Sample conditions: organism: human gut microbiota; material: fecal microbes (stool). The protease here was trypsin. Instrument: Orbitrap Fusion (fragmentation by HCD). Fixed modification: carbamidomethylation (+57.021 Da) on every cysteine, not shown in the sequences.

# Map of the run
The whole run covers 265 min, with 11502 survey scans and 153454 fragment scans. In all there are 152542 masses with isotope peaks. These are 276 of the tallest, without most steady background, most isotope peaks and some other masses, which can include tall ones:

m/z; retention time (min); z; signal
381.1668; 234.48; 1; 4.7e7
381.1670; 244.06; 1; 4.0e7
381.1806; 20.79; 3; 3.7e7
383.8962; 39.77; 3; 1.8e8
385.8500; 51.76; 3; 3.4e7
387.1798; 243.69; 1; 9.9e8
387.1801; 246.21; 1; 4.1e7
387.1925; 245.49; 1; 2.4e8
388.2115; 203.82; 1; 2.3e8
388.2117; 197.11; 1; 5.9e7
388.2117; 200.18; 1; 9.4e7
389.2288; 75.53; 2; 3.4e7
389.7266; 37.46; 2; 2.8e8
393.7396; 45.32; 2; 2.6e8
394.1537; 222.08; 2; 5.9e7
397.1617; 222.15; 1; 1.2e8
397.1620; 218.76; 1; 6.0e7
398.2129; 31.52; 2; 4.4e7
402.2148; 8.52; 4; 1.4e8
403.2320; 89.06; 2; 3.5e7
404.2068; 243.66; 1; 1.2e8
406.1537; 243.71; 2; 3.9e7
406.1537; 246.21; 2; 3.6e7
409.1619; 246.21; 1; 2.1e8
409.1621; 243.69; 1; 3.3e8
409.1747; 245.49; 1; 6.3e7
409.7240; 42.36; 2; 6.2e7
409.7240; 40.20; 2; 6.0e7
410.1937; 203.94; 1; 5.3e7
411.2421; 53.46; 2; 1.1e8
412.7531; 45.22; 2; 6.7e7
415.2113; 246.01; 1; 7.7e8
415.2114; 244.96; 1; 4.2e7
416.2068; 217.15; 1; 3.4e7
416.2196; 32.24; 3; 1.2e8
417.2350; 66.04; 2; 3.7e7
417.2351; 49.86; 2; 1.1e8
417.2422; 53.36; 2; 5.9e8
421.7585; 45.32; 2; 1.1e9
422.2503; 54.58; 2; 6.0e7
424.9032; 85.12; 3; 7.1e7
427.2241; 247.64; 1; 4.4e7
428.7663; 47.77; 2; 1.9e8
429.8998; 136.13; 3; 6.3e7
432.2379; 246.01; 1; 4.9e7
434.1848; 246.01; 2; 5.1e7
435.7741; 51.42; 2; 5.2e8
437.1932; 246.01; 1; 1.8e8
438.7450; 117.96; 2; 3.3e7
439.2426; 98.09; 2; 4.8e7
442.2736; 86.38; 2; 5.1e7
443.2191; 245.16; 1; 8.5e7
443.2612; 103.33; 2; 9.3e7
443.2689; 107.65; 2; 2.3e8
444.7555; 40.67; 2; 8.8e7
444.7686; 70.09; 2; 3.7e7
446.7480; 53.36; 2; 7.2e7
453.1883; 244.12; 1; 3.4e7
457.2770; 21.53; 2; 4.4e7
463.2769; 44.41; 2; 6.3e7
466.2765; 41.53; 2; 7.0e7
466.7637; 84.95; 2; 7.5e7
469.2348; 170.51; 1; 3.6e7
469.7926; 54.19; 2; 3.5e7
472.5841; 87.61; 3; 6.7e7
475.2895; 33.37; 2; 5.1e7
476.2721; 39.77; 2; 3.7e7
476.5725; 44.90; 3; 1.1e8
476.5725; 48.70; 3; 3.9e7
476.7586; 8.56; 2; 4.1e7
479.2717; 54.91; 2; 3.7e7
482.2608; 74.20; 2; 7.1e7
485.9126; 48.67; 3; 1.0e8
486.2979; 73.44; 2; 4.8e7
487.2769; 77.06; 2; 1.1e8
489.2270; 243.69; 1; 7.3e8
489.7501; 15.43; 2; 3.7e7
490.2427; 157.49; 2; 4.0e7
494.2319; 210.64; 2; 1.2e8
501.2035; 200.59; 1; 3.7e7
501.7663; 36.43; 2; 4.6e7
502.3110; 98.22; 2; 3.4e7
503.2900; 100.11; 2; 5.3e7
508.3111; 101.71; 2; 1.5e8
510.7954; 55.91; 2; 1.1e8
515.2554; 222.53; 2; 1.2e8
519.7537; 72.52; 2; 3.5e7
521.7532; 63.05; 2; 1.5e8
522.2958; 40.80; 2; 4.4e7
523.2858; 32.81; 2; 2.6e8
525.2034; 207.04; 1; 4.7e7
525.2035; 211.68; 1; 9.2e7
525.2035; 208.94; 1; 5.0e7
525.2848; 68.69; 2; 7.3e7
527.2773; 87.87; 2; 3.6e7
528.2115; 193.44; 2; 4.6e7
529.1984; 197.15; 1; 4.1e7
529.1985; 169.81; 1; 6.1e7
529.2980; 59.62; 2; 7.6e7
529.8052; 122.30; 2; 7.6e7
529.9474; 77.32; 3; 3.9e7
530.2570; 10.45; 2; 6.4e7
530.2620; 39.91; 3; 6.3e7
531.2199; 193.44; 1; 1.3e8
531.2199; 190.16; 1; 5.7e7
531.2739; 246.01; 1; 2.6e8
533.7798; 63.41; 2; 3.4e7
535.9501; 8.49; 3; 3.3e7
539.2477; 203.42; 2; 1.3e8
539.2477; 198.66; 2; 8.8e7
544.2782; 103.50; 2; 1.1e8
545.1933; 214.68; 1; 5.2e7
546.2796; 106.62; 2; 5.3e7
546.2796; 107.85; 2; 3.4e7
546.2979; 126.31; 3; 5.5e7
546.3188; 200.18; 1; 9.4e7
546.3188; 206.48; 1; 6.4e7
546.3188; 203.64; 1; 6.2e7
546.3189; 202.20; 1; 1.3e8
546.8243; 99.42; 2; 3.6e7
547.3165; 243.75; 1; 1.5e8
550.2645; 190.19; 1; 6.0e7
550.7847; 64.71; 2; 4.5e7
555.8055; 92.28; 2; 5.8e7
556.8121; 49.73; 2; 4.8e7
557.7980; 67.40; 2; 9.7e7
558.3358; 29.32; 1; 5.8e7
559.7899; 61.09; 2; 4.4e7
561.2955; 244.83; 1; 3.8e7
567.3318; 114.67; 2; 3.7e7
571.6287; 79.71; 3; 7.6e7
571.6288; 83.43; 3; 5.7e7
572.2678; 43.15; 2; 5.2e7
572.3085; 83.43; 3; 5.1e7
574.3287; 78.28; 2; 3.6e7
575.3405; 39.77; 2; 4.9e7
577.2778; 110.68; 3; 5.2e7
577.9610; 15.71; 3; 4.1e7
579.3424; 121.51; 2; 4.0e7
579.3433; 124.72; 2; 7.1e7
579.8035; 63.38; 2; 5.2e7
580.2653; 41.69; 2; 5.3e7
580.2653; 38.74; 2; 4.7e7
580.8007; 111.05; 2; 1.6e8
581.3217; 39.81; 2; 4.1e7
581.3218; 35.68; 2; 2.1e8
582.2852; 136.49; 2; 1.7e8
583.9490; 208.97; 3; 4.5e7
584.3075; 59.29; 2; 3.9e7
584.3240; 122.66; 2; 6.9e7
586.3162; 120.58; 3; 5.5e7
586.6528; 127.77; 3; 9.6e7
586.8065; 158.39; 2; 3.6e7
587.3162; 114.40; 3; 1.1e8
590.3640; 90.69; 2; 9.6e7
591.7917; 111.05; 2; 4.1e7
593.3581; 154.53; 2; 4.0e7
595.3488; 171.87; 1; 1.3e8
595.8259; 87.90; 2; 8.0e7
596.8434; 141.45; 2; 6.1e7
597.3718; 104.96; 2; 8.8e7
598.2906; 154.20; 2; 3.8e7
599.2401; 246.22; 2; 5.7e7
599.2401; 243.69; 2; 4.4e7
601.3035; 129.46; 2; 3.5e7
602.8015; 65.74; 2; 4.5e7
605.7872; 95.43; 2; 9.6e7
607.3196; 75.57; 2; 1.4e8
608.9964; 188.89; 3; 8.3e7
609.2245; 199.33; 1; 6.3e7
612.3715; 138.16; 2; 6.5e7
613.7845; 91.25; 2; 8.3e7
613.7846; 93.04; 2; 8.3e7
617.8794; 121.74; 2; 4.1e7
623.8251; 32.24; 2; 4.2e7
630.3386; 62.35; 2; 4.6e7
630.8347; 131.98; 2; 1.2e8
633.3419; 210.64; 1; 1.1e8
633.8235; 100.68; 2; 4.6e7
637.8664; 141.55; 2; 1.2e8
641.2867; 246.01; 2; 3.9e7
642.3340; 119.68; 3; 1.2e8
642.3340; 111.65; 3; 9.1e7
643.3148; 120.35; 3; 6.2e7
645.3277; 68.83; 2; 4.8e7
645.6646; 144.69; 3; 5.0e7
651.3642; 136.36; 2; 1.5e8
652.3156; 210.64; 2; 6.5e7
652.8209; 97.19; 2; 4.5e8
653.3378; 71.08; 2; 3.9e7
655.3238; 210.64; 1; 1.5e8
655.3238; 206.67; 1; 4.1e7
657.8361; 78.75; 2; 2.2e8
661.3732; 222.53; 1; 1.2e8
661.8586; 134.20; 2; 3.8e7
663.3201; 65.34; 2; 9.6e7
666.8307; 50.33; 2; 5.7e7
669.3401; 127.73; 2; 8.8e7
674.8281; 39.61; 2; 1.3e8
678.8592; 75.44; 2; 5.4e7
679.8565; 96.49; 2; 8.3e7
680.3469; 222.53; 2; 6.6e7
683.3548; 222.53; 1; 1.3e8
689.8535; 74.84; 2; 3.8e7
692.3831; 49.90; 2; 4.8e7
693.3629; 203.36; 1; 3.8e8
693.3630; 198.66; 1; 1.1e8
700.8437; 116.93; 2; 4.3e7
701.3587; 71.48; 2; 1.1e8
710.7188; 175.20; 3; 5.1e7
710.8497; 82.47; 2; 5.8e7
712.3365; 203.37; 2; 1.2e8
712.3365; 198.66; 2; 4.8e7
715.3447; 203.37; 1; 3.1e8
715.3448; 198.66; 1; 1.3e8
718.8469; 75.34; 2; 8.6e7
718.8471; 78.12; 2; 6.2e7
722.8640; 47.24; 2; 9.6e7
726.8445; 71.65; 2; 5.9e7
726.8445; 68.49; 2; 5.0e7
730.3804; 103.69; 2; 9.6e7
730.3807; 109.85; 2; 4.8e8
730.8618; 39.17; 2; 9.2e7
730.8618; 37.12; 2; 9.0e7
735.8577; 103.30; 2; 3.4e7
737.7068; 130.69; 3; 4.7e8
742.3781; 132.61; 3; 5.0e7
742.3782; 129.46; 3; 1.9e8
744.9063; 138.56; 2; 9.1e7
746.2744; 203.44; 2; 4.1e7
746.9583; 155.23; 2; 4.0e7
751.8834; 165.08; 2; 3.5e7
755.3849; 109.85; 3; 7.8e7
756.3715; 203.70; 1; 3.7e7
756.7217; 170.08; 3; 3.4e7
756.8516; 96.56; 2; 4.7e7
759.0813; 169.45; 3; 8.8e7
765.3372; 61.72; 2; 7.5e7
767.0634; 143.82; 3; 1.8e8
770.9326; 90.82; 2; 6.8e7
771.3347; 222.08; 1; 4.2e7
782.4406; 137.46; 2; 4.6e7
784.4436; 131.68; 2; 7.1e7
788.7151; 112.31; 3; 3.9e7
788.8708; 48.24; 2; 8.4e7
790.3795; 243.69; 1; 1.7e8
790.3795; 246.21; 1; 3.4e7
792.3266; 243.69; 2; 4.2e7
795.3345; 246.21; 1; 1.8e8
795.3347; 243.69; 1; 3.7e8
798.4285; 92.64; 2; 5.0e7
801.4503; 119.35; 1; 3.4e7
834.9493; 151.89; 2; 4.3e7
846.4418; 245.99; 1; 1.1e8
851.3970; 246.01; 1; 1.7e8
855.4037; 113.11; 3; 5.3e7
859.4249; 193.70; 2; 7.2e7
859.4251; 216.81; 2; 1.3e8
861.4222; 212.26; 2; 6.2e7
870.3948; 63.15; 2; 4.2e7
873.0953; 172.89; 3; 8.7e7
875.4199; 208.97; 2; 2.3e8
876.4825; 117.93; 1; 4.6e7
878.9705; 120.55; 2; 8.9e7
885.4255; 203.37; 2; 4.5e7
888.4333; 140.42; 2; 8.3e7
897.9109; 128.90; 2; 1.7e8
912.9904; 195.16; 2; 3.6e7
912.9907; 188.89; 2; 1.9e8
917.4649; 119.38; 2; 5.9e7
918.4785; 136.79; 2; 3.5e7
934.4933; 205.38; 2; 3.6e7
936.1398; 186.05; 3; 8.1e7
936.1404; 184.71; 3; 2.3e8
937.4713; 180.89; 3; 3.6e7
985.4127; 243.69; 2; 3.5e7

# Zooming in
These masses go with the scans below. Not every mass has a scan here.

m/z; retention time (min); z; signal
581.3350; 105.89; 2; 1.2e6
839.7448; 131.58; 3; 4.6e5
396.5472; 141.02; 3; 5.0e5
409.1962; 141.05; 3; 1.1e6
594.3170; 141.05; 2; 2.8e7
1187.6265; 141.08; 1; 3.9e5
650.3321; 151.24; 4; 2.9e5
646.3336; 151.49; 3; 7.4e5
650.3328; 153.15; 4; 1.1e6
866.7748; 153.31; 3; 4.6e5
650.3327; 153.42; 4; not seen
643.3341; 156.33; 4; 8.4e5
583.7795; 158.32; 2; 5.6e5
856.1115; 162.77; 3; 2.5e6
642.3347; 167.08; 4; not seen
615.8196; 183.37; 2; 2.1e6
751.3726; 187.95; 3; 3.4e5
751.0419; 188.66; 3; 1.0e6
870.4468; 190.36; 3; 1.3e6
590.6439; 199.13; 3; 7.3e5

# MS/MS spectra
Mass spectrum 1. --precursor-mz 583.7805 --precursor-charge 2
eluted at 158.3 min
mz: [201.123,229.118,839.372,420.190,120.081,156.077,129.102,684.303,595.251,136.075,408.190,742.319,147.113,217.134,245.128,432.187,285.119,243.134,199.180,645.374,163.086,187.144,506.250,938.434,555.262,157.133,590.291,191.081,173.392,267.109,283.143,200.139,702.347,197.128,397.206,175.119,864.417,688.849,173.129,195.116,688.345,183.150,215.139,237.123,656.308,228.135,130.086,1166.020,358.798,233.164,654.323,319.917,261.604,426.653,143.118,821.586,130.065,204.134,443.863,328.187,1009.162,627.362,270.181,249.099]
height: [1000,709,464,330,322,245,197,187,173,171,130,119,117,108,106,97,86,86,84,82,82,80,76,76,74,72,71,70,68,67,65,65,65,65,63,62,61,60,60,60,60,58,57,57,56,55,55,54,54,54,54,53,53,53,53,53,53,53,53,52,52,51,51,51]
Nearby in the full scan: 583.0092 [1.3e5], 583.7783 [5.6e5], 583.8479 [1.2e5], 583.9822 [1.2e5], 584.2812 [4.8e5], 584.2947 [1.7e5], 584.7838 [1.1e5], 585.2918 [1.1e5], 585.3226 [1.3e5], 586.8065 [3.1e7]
Peptide: DIVPFYFEH (confidence 99%)
Explained peaks: 156.077 [y1 +H], 285.119 [y2 +E], 432.187 [y3 +F], 595.251 [y4 +Y], 742.319 [y5 +F], 839.372 [y6 +P], 420.190 [y6++], 938.434 [y7 +V], 229.118 [b2 +DI], 328.187 [b3 +V], 267.109 [y2-H2O], 201.123 [a2], 197.128 [int. VP], 217.134 [int. PF-CO], 245.128 [int. PF], 408.190 [int. PFY], 555.262 [int. PFYF], 684.303 [int. PFYFE], 120.081 [Imm-F], 136.075 [Imm-Y]

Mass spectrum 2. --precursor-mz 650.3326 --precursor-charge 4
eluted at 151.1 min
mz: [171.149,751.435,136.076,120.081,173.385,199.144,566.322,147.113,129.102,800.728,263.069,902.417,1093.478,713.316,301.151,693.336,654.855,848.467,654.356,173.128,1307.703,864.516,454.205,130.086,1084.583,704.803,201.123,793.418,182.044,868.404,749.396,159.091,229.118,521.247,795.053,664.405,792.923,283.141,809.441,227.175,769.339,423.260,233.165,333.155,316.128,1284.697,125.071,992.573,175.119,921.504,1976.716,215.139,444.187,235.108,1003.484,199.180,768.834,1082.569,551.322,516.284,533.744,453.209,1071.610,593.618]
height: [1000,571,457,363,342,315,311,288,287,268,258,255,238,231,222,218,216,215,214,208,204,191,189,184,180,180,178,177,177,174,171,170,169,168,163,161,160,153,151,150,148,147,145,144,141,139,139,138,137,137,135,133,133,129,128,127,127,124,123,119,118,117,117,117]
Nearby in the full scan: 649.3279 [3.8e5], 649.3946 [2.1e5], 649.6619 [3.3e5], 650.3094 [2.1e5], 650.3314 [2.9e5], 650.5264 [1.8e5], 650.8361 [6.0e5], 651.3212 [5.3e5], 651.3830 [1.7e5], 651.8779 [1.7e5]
Peptide: VVGGEDARPHSWPW[Dioxidation]QISLQYLK (confidence 40%)
Explained peaks: 147.113 [y1 +K], 423.260 [y3 +YL], 551.322 [y4 +Q], 664.405 [y5 +L], 751.435 [y6 +S], 864.516 [y7 +I], 992.573 [y8 +Q], 1307.703 [y10 +PW[Dioxidation]], 654.356 [y10++], 800.728 [y20+++], 199.144 [b2 +VV], 129.102 [y1-H2O], 130.086 [y1-NH3], 171.149 [a2], 444.187 [int. PW[Dioxidation]Q], 136.076 [Imm-Y], 159.091 [Imm-W], 654.855 [y10++ iso1]

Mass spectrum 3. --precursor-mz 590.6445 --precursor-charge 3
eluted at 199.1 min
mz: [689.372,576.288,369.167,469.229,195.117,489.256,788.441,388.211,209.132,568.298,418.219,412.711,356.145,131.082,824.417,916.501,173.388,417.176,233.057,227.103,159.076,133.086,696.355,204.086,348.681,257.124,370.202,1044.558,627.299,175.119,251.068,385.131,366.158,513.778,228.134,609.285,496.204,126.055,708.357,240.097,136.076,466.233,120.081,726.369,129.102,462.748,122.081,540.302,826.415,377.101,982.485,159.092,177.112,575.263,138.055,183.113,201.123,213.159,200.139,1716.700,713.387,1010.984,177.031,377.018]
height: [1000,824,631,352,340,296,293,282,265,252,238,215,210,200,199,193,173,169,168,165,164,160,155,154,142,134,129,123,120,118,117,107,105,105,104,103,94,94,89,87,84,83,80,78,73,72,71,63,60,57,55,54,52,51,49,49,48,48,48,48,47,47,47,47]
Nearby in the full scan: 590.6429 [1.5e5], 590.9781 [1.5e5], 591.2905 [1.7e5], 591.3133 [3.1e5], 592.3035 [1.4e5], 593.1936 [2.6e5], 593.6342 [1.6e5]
Peptide: SAPEELVQQVLSAGWR (confidence 99%)
Explained peaks: 175.119 [y1 +R], 418.219 [y3 +GW], 489.256 [y4 +A], 576.288 [y5 +S], 689.372 [y6 +L], 788.441 [y7 +V], 916.501 [y8 +Q], 1044.558 [y9 +Q], 159.076 [b2 +SA], 627.299 [b6], 726.369 [b7 +V], 982.485 [b9 +QQ], 513.778 [y9-H2O++], 496.204 [b5-H2O], 609.285 [b6-H2O], 708.357 [b7-H2O], 131.082 [a2], 228.134 [a3], 183.113 [int. LS-H2O], 201.123 [int. LS], 213.159 [int. LV], 227.103 [int. PE], 257.124 [int. QQ], 356.145 [int. PEE], 469.229 [int. PEEL], 568.298 [int. PEELV], 696.355 [int. PEELVQ], 159.092 [Imm-W]

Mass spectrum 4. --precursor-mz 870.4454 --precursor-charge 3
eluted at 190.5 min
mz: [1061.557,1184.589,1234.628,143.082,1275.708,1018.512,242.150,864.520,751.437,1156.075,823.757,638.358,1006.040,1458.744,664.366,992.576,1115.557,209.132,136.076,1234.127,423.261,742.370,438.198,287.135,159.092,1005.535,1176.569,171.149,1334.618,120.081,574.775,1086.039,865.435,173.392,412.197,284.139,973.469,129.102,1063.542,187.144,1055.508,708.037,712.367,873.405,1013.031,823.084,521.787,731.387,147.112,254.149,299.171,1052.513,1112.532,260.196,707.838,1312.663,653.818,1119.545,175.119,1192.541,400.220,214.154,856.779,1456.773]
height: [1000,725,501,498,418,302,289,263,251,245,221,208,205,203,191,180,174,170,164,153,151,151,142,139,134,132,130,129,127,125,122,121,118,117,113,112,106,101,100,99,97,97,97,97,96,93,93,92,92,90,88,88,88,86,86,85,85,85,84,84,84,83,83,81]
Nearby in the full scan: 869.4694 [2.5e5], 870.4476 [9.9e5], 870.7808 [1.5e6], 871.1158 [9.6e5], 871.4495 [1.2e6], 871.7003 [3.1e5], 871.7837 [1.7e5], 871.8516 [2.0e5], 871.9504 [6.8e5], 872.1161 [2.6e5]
Peptide: [Carbamyl]-VVGGEDARPHSWPWQISLQYLK (confidence 80%)
Explained peaks: 147.112 [y1 +K], 260.196 [y2 +L], 423.261 [y3 +Y], 751.437 [y6 +SLQ], 864.520 [y7 +I], 992.576 [y8 +Q], 1275.708 [y10 +PW], 638.358 [y10++], 731.387 [y11++ +W], 1005.535 [y16++], 1156.075 [y19++ +GED], 1184.589 [y20++ +G], 1234.127 [y21++ +V], 823.084 [y21+++], 143.082 [b1 +[Carbamyl]-V], 242.150 [b2 +V], 299.171 [b3 +G], 574.775 [b11++], 1334.618 [b12 +W], 873.405 [b15++ +PWQ], 973.469 [b17++ +IS], 129.102 [y1-H2O], 214.154 [a2], 284.139 [int. WP], 412.197 [int. PWQ], 136.076 [Imm-Y], 159.092 [Imm-W], 1006.040 [y16++ iso1]

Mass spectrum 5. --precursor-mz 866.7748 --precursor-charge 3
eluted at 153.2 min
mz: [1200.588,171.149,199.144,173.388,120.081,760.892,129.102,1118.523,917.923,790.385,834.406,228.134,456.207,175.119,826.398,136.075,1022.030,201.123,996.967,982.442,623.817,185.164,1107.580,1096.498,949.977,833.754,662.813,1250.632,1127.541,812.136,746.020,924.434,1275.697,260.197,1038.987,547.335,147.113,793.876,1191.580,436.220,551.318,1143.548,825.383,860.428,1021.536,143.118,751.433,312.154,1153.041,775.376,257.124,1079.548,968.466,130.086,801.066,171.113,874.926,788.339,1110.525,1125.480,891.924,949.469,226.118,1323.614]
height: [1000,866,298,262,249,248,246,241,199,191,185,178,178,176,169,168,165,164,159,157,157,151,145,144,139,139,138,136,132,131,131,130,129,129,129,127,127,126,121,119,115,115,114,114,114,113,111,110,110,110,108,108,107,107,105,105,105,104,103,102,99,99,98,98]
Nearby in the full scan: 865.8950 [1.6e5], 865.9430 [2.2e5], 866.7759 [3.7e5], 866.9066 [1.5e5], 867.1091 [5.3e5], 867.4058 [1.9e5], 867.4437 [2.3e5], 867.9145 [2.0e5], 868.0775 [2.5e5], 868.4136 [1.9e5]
Peptide: VVGGEDARPHSW[Dioxidation]PWQISLQYLK (confidence 35%)
Explained peaks: 147.113 [y1 +K], 260.197 [y2 +L], 551.318 [y4 +QY], 751.433 [y6 +SL], 1275.697 [y10], 1021.536 [y16++], 1143.548 [y18++ +ED], 1200.588 [y20++ +GG], 833.754 [y21+++ +V], 199.144 [b2 +VV], 1323.614 [b12], 924.434 [b16++], 129.102 [y1-H2O], 130.086 [y1-NH3], 1191.580 [y20-H2O++], 171.149 [a2], 136.075 [Imm-Y], 1022.030 [y16++ iso1]

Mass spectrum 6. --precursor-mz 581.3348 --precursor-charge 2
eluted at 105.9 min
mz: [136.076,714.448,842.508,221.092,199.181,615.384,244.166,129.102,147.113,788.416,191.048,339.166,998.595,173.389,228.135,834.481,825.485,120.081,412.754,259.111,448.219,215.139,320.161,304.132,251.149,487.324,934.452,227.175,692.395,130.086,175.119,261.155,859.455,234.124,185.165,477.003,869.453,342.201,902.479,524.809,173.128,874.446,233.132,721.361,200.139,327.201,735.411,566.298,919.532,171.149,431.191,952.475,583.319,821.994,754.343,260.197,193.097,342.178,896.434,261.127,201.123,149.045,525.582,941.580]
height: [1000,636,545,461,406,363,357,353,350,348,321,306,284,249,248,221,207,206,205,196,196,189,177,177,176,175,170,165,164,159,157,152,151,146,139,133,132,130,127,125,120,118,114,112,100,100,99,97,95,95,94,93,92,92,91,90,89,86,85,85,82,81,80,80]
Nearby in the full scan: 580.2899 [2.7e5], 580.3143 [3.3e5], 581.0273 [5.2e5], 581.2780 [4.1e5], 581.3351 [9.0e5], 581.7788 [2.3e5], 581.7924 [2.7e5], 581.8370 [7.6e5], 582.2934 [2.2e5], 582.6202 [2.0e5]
Peptide: YGVQVQNLLK (confidence 99%)
Explained peaks: 147.113 [y1 +K], 260.197 [y2 +L], 487.324 [y4 +NL], 615.384 [y5 +Q], 714.448 [y6 +V], 842.508 [y7 +Q], 941.580 [y8 +V], 998.595 [y9 +G], 221.092 [b2 +YG], 320.161 [b3 +V], 448.219 [b4 +Q], 902.479 [b8], 129.102 [y1-H2O], 130.086 [y1-NH3], 825.485 [y7-NH3], 431.191 [b4-NH3], 193.097 [a2], 327.201 [int. VQV], 342.178 [int. VQN], 136.076 [Imm-Y]

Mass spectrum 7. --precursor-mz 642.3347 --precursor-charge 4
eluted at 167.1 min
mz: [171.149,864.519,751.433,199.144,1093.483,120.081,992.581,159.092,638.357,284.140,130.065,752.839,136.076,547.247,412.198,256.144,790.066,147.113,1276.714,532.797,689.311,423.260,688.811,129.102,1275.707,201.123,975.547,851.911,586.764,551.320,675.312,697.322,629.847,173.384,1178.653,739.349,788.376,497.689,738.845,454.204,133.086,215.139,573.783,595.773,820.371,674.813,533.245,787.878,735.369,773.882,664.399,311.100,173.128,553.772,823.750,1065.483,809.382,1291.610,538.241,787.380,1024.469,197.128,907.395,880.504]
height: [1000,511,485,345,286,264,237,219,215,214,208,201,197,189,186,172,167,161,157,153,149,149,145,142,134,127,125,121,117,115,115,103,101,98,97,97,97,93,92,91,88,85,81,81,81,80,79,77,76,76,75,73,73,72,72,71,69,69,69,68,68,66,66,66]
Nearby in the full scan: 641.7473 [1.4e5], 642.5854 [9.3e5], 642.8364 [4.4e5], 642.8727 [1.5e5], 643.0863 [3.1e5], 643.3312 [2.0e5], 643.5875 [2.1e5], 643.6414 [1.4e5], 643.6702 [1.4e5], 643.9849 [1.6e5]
Peptide: VVGGEDARPHSWPWQISLQYLK (confidence 90%)
Explained peaks: 147.113 [y1 +K], 423.260 [y3 +YL], 551.320 [y4 +Q], 664.399 [y5 +L], 751.433 [y6 +S], 864.519 [y7 +I], 992.581 [y8 +Q], 1178.653 [y9 +W], 1275.707 [y10 +P], 638.357 [y10++], 790.066 [y20+++], 199.144 [b2 +VV], 1291.610 [b12], 787.878 [b14++ +PW], 851.911 [b15++ +Q], 129.102 [y1-H2O], 975.547 [y8-NH3], 629.847 [y10-NH3++], 171.149 [a2], 173.128 [int. IS-CO], 201.123 [int. IS], 256.144 [int. WP-CO], 284.140 [int. WP], 412.198 [int. PWQ], 136.076 [Imm-Y], 159.092 [Imm-W], 788.376 [b14++ iso1], 1276.714 [y10 iso1]

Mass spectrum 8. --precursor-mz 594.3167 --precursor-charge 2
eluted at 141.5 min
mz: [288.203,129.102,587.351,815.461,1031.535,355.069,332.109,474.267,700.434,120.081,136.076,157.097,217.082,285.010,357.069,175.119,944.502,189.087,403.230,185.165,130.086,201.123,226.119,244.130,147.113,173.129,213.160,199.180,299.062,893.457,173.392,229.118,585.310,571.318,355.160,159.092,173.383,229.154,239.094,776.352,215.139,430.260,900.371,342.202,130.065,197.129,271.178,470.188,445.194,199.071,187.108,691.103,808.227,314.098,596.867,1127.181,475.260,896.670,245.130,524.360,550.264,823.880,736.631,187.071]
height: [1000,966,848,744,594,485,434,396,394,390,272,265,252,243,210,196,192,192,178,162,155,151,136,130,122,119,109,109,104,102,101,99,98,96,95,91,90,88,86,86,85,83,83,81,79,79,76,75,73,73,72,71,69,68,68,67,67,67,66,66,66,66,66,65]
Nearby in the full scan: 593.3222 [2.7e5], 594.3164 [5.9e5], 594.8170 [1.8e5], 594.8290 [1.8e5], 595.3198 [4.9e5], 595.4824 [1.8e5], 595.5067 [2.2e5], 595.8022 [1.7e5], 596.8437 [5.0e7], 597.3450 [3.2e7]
Peptide: GVSEDILADLR (confidence 99%)
Explained peaks: 175.119 [y1 +R], 288.203 [y2 +L], 403.230 [y3 +D], 474.267 [y4 +A], 587.351 [y5 +L], 700.434 [y6 +I], 815.461 [y7 +D], 944.502 [y8 +E], 1031.535 [y9 +S], 157.097 [b2 +GV], 244.130 [b3 +S], 271.178 [y2-NH3], 226.119 [b3-H2O], 355.160 [b4-H2O], 470.188 [b5-H2O], 129.102 [a2], 585.310 [p-H2O++], 187.071 [int. AD], 187.108 [int. VS], 189.087 [int. SE-CO], 199.071 [int. SE-H2O], 201.123 [int. DI-CO], 217.082 [int. SE], 229.118 [int. DI], 314.098 [int. SED-H2O], 332.109 [int. SED], 342.202 [int. DIL], 445.194 [int. SEDI]

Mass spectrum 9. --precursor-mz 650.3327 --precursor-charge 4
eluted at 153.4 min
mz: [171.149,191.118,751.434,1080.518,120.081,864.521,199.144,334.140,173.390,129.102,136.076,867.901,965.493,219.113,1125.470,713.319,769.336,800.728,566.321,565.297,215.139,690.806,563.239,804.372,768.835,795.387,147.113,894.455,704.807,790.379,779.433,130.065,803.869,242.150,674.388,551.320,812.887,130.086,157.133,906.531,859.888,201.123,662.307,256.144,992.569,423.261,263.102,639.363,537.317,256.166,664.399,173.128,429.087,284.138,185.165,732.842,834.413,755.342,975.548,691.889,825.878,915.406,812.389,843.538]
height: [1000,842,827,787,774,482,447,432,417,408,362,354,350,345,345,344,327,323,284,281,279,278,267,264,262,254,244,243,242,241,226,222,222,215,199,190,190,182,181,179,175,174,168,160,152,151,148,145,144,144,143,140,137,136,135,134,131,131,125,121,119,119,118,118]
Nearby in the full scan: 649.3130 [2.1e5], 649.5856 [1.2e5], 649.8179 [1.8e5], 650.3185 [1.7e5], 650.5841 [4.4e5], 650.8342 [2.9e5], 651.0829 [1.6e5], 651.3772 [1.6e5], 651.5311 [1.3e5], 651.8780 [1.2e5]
Peptide: VVGGEDARPHSW[Dioxidation]PWQISLQYLK (confidence 30%)
Explained peaks: 147.113 [y1 +K], 423.261 [y3 +YL], 551.320 [y4 +Q], 664.399 [y5 +L], 751.434 [y6 +S], 864.521 [y7 +I], 992.569 [y8 +Q], 800.728 [y20+++], 199.144 [b2 +VV], 256.166 [b3 +G], 662.307 [b12++], 803.869 [b14++ +PW], 867.901 [b15++ +Q], 129.102 [y1-H2O], 130.086 [y1-NH3], 975.548 [y8-NH3], 171.149 [a2], 136.076 [Imm-Y], 804.372 [b14++ iso1]

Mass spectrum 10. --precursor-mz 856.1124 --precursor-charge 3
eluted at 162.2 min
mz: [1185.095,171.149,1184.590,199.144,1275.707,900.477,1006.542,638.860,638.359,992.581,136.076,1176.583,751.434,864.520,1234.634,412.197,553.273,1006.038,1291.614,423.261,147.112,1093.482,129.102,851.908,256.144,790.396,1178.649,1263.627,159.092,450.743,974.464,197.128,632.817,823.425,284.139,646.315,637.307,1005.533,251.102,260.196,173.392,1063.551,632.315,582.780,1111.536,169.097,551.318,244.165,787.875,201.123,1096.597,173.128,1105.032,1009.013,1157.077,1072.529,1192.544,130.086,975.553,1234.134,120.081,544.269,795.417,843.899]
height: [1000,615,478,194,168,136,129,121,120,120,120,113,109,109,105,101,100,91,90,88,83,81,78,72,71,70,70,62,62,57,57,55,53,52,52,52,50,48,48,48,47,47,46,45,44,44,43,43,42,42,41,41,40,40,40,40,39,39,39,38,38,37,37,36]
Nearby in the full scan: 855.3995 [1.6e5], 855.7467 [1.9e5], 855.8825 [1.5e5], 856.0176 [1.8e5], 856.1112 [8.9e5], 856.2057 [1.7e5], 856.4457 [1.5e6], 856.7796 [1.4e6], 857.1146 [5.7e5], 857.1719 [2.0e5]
The same neutral mass as scan 7, in a different charge state, but 5 min earlier. The peaks in common include scan 7's y3, y4, y6, y7, y8, y9, y10 and y10++.
Peptide: VVGGEDARPHSWPWQISLQYLK (confidence 99%)
Explained peaks: 147.112 [y1 +K], 260.196 [y2 +L], 423.261 [y3 +Y], 551.318 [y4 +Q], 751.434 [y6 +SL], 864.520 [y7 +I], 992.581 [y8 +Q], 1178.649 [y9 +W], 1275.707 [y10 +P], 638.359 [y10++], 1005.533 [y16++], 1184.590 [y20++], 1234.134 [y21++ +V], 199.144 [b2 +VV], 553.273 [b11++], 1291.614 [b12 +W], 646.315 [b12++], 787.875 [b14++ +PW], 851.908 [b15++ +Q], 1072.529 [b19++], 129.102 [y1-H2O], 130.086 [y1-NH3], 975.553 [y8-NH3], 544.269 [b11-H2O++], 637.307 [b12-H2O++], 171.149 [a2], 1263.627 [a12], 173.128 [int. IS-CO], 201.123 [int. IS], 256.144 [int. WP-CO], 284.139 [int. WP], 412.197 [int. PWQ], 136.076 [Imm-Y], 159.092 [Imm-W], 638.860 [y10++ iso1], 1006.038 [y16++ iso1], 1006.542 [y16++ iso2], 1185.095 [y20++ iso1], 1234.634 [y21++ iso1]

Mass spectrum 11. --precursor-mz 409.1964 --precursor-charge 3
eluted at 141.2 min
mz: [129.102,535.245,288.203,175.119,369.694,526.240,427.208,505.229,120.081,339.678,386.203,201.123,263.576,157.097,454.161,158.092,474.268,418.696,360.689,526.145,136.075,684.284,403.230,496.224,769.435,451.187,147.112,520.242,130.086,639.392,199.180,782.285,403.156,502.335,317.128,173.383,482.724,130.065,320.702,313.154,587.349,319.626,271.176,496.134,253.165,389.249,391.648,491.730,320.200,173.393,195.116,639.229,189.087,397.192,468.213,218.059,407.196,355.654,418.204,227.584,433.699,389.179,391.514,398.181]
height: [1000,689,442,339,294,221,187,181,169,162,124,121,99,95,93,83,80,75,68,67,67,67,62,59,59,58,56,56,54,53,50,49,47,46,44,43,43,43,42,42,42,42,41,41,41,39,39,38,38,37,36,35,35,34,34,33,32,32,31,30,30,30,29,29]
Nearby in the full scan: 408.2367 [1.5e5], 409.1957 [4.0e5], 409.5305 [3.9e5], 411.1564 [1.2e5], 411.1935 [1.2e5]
Against scan 8, this peptide measures about 37.95 Da heavier. Recurring here: that scan's b2, y1, y2, y3, y4 and y5.
Peptide: GVSEDILADLR and a calcium ion in place of two protons (+37.947 Da), position not fixed by the fragments (confidence 90%)
Explained peaks: 175.119 [y1 +R], 288.203 [y2 +L], 403.230 [y3 +D], 474.268 [y4 +A], 587.349 [y5 +L], 427.208 [y7++ +D[Cation:Ca]I], 491.730 [y8++ +E], 535.245 [y9++ +S], 157.097 [b2 +GV], 526.145 [b5 +SED[Cation:Ca]], 639.229 [b6 +I], 158.092 [y1-NH3], 271.176 [y2-NH3], 386.203 [y3-NH3], 418.204 [y7-H2O++], 418.696 [y7-NH3++], 482.724 [y8-H2O++], 526.240 [y9-H2O++], 129.102 [a2], 451.187 [int. D[Cation:Ca]ILA]

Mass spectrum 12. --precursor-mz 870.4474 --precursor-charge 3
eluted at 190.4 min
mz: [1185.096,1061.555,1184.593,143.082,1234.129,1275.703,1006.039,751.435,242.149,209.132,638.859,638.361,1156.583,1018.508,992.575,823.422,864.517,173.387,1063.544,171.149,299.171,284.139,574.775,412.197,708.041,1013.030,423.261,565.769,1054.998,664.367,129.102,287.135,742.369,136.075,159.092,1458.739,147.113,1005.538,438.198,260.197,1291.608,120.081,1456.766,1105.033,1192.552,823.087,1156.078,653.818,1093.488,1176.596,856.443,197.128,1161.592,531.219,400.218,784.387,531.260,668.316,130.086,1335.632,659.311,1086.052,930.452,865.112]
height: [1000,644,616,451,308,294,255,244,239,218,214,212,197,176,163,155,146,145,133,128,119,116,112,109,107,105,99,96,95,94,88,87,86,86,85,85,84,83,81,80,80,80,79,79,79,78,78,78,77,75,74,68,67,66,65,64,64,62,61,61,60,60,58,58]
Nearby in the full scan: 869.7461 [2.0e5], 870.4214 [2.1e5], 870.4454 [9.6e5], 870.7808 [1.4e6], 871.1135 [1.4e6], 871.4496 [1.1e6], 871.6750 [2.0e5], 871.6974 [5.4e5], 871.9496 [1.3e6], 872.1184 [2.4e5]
Compared with scan 10, the neutral mass is about 43.01 Da heavier. Recurring here: that scan's y6, y7, y8, y10, y10++, y16++, y20++ and y21++. Moved by the same mass, divided by the ion's charge: scan 10's b2 to 242.149, b11++ to 574.775.
Peptide: [Carbamyl]-VVGGEDARPHSWPWQISLQYLK (confidence 85%)
Explained peaks: 147.113 [y1 +K], 260.197 [y2 +L], 423.261 [y3 +Y], 751.435 [y6 +SLQ], 864.517 [y7 +I], 992.575 [y8 +Q], 1275.703 [y10 +PW], 638.361 [y10++], 1005.538 [y16++], 1156.078 [y19++ +GED], 1184.593 [y20++ +G], 1234.129 [y21++ +V], 823.087 [y21+++], 143.082 [b1 +[Carbamyl]-V], 242.149 [b2 +V], 299.171 [b3 +G], 531.260 [b10++], 574.775 [b11++ +S], 129.102 [y1-H2O], 130.086 [y1-NH3], 565.769 [b11-H2O++], 412.197 [int. PWQ], 136.075 [Imm-Y], 159.092 [Imm-W], 638.859 [y10++ iso1], 823.422 [y21+++ iso1], 1156.583 [y19++ iso1], 1185.096 [y20++ iso1]

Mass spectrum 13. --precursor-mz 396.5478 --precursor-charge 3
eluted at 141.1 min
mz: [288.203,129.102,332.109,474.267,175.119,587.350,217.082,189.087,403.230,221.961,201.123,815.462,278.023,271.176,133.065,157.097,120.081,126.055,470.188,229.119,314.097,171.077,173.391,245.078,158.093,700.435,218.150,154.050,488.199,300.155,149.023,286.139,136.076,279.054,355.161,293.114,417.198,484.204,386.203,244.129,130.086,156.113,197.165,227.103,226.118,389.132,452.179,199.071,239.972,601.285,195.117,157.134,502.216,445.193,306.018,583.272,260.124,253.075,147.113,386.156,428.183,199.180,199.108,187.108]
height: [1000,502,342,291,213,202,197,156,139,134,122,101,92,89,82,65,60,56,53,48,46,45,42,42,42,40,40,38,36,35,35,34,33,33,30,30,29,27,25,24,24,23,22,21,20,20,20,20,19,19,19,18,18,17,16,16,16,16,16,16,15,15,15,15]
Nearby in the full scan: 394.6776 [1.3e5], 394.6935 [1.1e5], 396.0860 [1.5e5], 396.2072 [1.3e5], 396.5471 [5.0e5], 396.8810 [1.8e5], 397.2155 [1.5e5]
Same neutral mass as scan 8, at another charge and at about the same time. Recurring here: that scan's b3, y1, y2, y3, y4, y5, y6 and y7.
Peptide: GVSEDILADLR (confidence 99%)
Explained peaks: 175.119 [y1 +R], 288.203 [y2 +L], 403.230 [y3 +D], 474.267 [y4 +A], 587.350 [y5 +L], 700.435 [y6 +I], 815.462 [y7 +D], 157.097 [b2 +GV], 244.129 [b3 +S], 488.199 [b5 +ED], 601.285 [b6 +I], 158.093 [y1-NH3], 271.176 [y2-NH3], 386.203 [y3-NH3], 226.118 [b3-H2O], 355.161 [b4-H2O], 470.188 [b5-H2O], 583.272 [b6-H2O], 129.102 [a2], 187.108 [int. VS], 189.087 [int. SE-CO], 199.071 [int. SE-H2O], 201.123 [int. DI-CO], 217.082 [int. SE], 229.119 [int. DI], 245.078 [int. ED], 300.155 [int. LAD], 314.097 [int. SED-H2O], 332.109 [int. SED], 445.193 [int. SEDI]

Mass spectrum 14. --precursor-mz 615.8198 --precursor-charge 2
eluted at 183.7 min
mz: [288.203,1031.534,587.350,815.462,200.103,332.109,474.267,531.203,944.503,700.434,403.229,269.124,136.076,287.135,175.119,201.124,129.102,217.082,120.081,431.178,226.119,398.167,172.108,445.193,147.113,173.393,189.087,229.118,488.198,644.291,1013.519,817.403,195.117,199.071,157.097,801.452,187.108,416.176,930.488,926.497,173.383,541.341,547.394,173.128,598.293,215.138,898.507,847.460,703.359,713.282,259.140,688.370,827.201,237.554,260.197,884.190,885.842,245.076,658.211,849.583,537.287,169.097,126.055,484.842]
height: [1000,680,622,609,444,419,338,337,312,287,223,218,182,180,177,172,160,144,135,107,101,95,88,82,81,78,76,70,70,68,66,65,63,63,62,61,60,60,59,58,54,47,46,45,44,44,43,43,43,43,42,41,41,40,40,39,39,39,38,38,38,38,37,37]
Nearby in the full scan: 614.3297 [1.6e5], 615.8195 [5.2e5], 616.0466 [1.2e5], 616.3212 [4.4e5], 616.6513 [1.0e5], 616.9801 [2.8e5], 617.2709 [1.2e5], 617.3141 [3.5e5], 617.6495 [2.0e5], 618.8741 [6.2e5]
Against scan 13, the neutral mass is about 43.00 Da heavier. The peaks in common include scan 13's y1, y2, y3, y4, y5, y6 and y7. Moved by the same mass: scan 13's b2 to 200.103, b3 to 287.135, b5 to 531.203, b6 to 644.291.
Peptide: [Carbamyl]-GVSEDILADLR (confidence 85%)
Explained peaks: 175.119 [y1 +R], 288.203 [y2 +L], 403.229 [y3 +D], 474.267 [y4 +A], 587.350 [y5 +L], 700.434 [y6 +I], 815.462 [y7 +D], 944.503 [y8 +E], 1031.534 [y9 +S], 200.103 [b2 +[Carbamyl]-GV], 287.135 [b3 +S], 416.176 [b4 +E], 531.203 [b5 +D], 644.291 [b6 +I], 926.497 [y8-H2O], 1013.519 [y9-H2O], 269.124 [b3-H2O], 398.167 [b4-H2O], 172.108 [a2], 259.140 [a3], 169.097 [int. VS-H2O], 187.108 [int. VS], 189.087 [int. SE-CO], 199.071 [int. SE-H2O], 201.124 [int. DI-CO], 217.082 [int. SE], 229.118 [int. DI], 245.076 [int. ED], 332.109 [int. SED], 431.178 [int. VSED], 445.193 [int. SEDI]

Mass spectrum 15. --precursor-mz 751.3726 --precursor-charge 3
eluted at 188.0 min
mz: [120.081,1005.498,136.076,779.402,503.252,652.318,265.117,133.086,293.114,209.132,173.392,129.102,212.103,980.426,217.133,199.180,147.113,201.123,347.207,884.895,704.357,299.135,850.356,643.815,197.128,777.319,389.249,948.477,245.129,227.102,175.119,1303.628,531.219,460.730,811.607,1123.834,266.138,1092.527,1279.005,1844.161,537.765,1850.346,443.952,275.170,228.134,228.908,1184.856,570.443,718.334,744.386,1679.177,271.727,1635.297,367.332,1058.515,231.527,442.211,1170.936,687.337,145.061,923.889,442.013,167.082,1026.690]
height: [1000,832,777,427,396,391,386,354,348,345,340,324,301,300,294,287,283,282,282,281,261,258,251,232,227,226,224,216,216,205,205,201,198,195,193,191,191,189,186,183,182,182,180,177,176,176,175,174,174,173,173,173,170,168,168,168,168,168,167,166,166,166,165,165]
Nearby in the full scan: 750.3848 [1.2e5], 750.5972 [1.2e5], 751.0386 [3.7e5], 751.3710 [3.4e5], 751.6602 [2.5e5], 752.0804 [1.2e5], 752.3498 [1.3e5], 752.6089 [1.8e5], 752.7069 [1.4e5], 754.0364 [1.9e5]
Peptide: LGGFTEVPFPNSPEFQDLTR via the M+1 peak (confidence 90%)
Explained peaks: 175.119 [y1 +R], 389.249 [y3 +LT], 779.402 [y6 +FQD], 1005.498 [y8 +PE], 503.252 [y8++], 1092.527 [y9 +S], 1303.628 [y11 +PN], 652.318 [y11++], 228.134 [b3 +LGG], 704.357 [b7], 948.477 [b9 +PF], 537.765 [y9-H2O++], 299.135 [int. PNS], 120.081 [Imm-F]

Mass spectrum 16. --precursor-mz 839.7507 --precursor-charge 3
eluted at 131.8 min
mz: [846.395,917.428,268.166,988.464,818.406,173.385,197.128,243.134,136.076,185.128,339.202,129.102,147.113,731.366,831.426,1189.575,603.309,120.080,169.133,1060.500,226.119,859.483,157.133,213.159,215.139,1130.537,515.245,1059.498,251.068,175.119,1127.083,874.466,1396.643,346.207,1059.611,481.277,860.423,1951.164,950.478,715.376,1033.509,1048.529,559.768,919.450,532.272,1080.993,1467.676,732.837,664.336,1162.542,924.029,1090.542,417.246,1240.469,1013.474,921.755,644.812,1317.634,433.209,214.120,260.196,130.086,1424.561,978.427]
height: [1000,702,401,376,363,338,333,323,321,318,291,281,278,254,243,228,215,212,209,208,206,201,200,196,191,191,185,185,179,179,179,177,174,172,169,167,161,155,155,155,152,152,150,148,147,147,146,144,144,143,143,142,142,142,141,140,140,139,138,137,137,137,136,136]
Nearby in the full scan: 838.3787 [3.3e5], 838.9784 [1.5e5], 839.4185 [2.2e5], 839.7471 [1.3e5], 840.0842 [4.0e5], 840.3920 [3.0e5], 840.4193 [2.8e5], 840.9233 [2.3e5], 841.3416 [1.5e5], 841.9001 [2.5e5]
Peptide: AIEEEFGVTAAAPVAAAADGAADAGAAK via the M+2 peak (confidence 90%)
Explained peaks: 147.113 [y1 +K], 346.207 [y4 +GAA], 417.246 [y5 +A], 532.272 [y6 +D], 603.309 [y7 +A], 731.366 [y9 +GA], 846.395 [y10 +D], 917.428 [y11 +A], 988.464 [y12 +A], 1059.498 [y13 +A], 1130.537 [y14 +A], 185.128 [b2 +AI], 1189.575 [b12], 129.102 [y1-H2O], 130.086 [y1-NH3], 515.245 [y6-NH3], 157.133 [a2], 214.120 [int. AAA], 268.166 [int. APV], 339.202 [int. AAPV], 433.209 [int. EFGV], 481.277 [int. PVAAAA], 120.080 [Imm-F], 1060.500 [y13 iso1]

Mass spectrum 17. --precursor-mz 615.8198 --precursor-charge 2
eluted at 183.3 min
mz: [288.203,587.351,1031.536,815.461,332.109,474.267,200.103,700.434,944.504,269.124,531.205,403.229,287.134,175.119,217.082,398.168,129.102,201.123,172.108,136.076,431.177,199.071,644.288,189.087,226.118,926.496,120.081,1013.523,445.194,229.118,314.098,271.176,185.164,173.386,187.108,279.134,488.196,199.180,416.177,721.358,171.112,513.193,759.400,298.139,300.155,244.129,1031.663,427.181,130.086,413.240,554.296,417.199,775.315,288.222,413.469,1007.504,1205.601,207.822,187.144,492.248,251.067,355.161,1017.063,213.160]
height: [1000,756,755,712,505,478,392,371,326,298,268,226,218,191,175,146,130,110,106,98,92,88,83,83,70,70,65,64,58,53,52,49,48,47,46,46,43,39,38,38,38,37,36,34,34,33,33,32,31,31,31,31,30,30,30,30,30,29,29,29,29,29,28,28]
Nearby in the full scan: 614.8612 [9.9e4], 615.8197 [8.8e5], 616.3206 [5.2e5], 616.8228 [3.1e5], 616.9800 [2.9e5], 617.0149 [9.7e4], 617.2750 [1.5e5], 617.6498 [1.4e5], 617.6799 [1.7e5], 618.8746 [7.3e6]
Same precursor as scan 14 and at about the same time. Shared peaks include scan 14's y2, y3, y4, y5, y6, y7, y8 and y9.
Peptide: [Carbamyl]-GVSEDILADLR (confidence 85%)
Explained peaks: 175.119 [y1 +R], 288.203 [y2 +L], 403.229 [y3 +D], 474.267 [y4 +A], 587.351 [y5 +L], 700.434 [y6 +I], 815.461 [y7 +D], 944.504 [y8 +E], 1031.536 [y9 +S], 200.103 [b2 +[Carbamyl]-GV], 287.134 [b3 +S], 416.177 [b4 +E], 531.205 [b5 +D], 644.288 [b6 +I], 271.176 [y2-NH3], 926.496 [y8-H2O], 1013.523 [y9-H2O], 269.124 [b3-H2O], 398.168 [b4-H2O], 513.193 [b5-H2O], 172.108 [a2], 187.108 [int. VS], 189.087 [int. SE-CO], 199.071 [int. SE-H2O], 201.123 [int. DI-CO], 217.082 [int. SE], 229.118 [int. DI], 300.155 [int. LAD], 314.098 [int. SED-H2O], 332.109 [int. SED], 413.240 [int. DILA], 431.177 [int. VSED], 445.194 [int. SEDI]

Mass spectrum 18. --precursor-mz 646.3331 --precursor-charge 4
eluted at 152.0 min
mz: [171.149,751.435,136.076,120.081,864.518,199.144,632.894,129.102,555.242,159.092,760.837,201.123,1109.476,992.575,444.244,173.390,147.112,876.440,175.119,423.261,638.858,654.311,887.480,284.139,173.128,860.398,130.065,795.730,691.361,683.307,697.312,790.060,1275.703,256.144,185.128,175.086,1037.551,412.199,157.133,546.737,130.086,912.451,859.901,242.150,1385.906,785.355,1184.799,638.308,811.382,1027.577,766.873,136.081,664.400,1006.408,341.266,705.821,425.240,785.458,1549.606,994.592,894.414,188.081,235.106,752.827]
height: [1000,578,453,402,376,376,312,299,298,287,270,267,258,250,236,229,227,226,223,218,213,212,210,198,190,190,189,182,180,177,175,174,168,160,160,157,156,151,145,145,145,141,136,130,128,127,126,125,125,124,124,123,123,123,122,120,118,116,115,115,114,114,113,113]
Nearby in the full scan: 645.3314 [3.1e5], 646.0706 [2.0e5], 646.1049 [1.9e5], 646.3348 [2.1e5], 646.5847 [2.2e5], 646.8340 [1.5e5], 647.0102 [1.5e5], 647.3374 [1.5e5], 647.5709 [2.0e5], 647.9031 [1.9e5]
Peptide: VVGGEDARPHSW[Oxidation]PWQISLQYLK (confidence 25%); else VVGGEDARP[Oxidation]HSWPWQISLQYLK (confidence 5%); else VVGGEDARPH[Oxidation]SWPWQISLQYLK (confidence 5%)
Explained peaks, assuming the first: 147.112 [y1 +K], 423.261 [y3 +YL], 664.400 [y5 +LQ], 751.435 [y6 +S], 864.518 [y7 +I], 992.575 [y8 +Q], 1275.703 [y10 +PW], 199.144 [b2 +VV], 654.311 [b12++], 859.901 [b15++ +PWQ], 129.102 [y1-H2O], 130.086 [y1-NH3], 171.149 [a2], 412.199 [int. PWQ], 136.076 [Imm-Y], 159.092 [Imm-W], 860.398 [b15++ iso1]

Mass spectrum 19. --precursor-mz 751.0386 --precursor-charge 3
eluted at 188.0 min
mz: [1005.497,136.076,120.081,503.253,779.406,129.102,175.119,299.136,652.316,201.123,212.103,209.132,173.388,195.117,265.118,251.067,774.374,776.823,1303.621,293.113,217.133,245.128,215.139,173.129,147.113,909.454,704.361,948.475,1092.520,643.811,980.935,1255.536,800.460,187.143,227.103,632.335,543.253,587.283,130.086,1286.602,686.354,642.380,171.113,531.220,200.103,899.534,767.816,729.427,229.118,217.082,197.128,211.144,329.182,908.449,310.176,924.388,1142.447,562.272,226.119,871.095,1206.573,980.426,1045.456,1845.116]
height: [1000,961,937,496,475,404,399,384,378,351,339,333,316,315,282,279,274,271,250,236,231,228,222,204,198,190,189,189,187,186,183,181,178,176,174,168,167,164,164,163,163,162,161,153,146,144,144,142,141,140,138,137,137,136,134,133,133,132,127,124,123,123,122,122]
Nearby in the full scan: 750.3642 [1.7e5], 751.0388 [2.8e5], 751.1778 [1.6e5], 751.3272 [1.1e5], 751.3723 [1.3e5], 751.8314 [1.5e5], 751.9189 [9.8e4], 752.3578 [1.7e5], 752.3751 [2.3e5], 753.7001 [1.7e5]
Peptide: LGGFTEVPFPNSPEFQDLTR (confidence 99%)
Explained peaks: 175.119 [y1 +R], 632.335 [y5], 779.406 [y6 +F], 908.449 [y7 +E], 1005.497 [y8 +P], 503.253 [y8++], 1092.520 [y9 +S], 1206.573 [y10 +N], 1303.621 [y11 +P], 652.316 [y11++], 774.374 [y13++ +PF], 171.113 [b2 +LG], 704.361 [b7], 948.475 [b9 +PF], 1286.602 [y11-NH3], 643.811 [y11-NH3++], 587.283 [b6-H2O], 686.354 [b7-H2O], 299.136 [int. PNS], 543.253 [int. PFPNS], 120.081 [Imm-F]

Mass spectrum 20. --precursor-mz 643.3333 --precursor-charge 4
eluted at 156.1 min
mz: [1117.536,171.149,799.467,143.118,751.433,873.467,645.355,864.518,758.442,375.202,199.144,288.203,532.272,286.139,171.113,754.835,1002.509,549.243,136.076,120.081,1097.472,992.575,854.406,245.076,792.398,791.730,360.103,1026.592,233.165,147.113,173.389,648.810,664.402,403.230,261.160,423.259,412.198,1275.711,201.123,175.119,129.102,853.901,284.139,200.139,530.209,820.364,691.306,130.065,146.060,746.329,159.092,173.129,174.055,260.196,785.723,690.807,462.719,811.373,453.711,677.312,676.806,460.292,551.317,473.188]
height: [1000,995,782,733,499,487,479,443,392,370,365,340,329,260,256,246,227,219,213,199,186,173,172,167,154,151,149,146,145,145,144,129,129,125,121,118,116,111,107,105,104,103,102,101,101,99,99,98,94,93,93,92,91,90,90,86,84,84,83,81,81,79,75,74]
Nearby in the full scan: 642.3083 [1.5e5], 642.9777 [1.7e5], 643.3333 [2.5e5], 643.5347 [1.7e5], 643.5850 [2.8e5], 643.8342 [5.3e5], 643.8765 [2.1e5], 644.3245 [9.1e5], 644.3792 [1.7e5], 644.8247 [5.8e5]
Peptide: VVGGEDARPHSW[Trp->Kynurenin]PWQISLQYLK (confidence 30%)
Explained peaks: 147.113 [y1 +K], 260.196 [y2 +L], 423.259 [y3 +Y], 551.317 [y4 +Q], 664.402 [y5 +L], 751.433 [y6 +S], 864.518 [y7 +I], 992.575 [y8 +Q], 1275.711 [y10 +PW], 199.144 [b2 +VV], 853.901 [b15++], 129.102 [y1-H2O], 171.149 [a2], 412.198 [int. PWQ], 136.076 [Imm-Y], 159.092 [Imm-W], 854.406 [b15++ iso1]

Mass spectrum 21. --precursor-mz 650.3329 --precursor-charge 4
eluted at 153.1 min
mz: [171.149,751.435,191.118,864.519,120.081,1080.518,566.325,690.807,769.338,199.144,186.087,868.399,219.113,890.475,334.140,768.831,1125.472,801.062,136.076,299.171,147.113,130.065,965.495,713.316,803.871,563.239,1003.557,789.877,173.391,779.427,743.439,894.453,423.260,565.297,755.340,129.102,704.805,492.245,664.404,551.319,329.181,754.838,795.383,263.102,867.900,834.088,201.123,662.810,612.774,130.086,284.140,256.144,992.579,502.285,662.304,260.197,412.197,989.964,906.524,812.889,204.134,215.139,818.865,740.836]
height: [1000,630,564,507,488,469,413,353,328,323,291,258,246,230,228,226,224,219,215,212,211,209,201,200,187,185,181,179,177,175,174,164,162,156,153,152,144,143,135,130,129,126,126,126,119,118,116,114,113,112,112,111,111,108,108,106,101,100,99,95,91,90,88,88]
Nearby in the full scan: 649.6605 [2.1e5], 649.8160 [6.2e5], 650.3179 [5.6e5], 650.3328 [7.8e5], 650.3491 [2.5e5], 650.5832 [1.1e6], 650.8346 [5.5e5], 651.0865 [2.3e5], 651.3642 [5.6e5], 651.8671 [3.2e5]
Peptide: VVGGEDARPHSW[Dioxidation]PWQISLQYLK (confidence 30%)
Explained peaks: 147.113 [y1 +K], 260.197 [y2 +L], 423.260 [y3 +Y], 551.319 [y4 +Q], 664.404 [y5 +L], 751.435 [y6 +S], 864.519 [y7 +I], 992.579 [y8 +Q], 199.144 [b2 +VV], 662.304 [b12++], 803.871 [b14++ +PW], 867.900 [b15++ +Q], 129.102 [y1-H2O], 130.086 [y1-NH3], 171.149 [a2], 329.181 [int. QIS], 412.197 [int. PWQ], 492.245 [int. SLQY], 136.076 [Imm-Y], 662.810 [b12++ iso1]

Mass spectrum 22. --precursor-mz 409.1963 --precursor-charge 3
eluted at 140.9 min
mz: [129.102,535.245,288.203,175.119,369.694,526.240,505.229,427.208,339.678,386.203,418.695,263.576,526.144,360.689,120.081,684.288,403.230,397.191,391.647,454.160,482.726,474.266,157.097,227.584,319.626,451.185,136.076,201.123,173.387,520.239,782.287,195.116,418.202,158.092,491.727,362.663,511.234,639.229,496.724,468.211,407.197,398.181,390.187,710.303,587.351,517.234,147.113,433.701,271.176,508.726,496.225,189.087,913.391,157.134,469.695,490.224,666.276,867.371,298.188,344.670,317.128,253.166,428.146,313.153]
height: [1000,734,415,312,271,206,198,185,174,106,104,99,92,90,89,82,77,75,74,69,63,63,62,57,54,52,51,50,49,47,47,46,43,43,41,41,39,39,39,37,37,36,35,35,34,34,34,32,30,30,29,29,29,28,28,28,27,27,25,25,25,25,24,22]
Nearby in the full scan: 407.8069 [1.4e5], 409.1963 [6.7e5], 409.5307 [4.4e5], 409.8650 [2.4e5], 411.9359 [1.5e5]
The same precursor as scan 11 and at about the same time. The peaks in common include scan 11's y1, y2, y3, y4, y5, y7++, y8++ and y9++.
Peptide: GVSEDILADLR + a calcium ion in place of two protons (+37.947 Da) (site open) (confidence 90%)
Explained peaks: 175.119 [y1 +R], 288.203 [y2 +L], 403.230 [y3 +D], 474.266 [y4 +A], 587.351 [y5 +L], 427.208 [y7++ +D[Cation:Ca]I], 491.727 [y8++ +E], 535.245 [y9++ +S], 390.187 [y10+++ +V], 157.097 [b2 +GV], 526.144 [b5 +SED[Cation:Ca]], 639.229 [b6 +I], 158.092 [y1-NH3], 271.176 [y2-NH3], 386.203 [y3-NH3], 418.202 [y7-H2O++], 418.695 [y7-NH3++], 482.726 [y8-H2O++], 526.240 [y9-H2O++], 129.102 [a2], 451.185 [int. D[Cation:Ca]ILA]

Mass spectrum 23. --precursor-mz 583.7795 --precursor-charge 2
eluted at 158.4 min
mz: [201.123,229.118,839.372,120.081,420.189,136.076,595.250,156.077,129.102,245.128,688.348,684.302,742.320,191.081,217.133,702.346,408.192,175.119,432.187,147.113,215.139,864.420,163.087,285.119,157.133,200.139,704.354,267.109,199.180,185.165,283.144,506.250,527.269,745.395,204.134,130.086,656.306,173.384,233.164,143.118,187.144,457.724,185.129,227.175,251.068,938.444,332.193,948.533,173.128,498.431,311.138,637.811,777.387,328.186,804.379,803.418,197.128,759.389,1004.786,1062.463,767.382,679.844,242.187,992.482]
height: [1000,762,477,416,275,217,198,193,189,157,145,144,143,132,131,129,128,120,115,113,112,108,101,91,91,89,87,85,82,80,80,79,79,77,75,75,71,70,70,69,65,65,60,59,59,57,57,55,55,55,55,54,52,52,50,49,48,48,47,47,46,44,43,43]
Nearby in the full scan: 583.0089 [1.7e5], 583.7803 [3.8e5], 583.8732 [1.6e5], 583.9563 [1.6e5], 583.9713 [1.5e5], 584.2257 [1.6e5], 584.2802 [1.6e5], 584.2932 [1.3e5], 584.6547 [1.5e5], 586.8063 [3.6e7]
Same precursor as scan 1 and at about the same time. The peaks in common include scan 1's y1, y2, y3, y4, y5, y6, y6++ and y7.
Peptide: DIVPFYFEH (confidence 99%)
Explained peaks: 156.077 [y1 +H], 285.119 [y2 +E], 432.187 [y3 +F], 595.250 [y4 +Y], 742.320 [y5 +F], 839.372 [y6 +P], 420.189 [y6++], 938.444 [y7 +V], 229.118 [b2 +DI], 328.186 [b3 +V], 267.109 [y2-H2O], 201.123 [a2], 197.128 [int. VP], 217.133 [int. PF-CO], 245.128 [int. PF], 283.144 [int. FY-CO], 311.138 [int. FY], 408.192 [int. PFY], 684.302 [int. PFYFE], 120.081 [Imm-F], 136.076 [Imm-Y]

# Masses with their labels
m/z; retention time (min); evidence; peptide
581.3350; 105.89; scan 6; YGVQVQNLLK
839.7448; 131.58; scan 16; AIEEEFGVTAAAPVAAAADGAADAGAAK via the M+2 peak
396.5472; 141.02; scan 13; GVSEDILADLR
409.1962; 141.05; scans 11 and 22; GVSEDILADLR + a calcium ion in place of two protons (+37.947 Da) (site open)
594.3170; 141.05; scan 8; GVSEDILADLR
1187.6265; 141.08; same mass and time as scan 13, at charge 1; GVSEDILADLR
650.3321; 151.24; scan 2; VVGGEDARPHSWPW[Dioxidation]QISLQYLK (only a guess)
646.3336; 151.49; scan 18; VVGGEDARPHSW[Oxidation]PWQISLQYLK (only a guess)
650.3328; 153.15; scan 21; VVGGEDARPHSW[Dioxidation]PWQISLQYLK (only a guess)
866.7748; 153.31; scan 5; VVGGEDARPHSW[Dioxidation]PWQISLQYLK (only a guess)
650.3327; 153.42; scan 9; VVGGEDARPHSW[Dioxidation]PWQISLQYLK (only a guess)
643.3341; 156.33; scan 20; VVGGEDARPHSW[Trp->Kynurenin]PWQISLQYLK (only a guess)
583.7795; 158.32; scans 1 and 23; DIVPFYFEH
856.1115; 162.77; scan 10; VVGGEDARPHSWPWQISLQYLK
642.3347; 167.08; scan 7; VVGGEDARPHSWPWQISLQYLK
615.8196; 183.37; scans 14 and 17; [Carbamyl]-GVSEDILADLR
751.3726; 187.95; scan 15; LGGFTEVPFPNSPEFQDLTR via the M+1 peak
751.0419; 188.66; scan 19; LGGFTEVPFPNSPEFQDLTR
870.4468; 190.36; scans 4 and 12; [Carbamyl]-VVGGEDARPHSWPWQISLQYLK
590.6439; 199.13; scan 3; SAPEELVQQVLSAGWR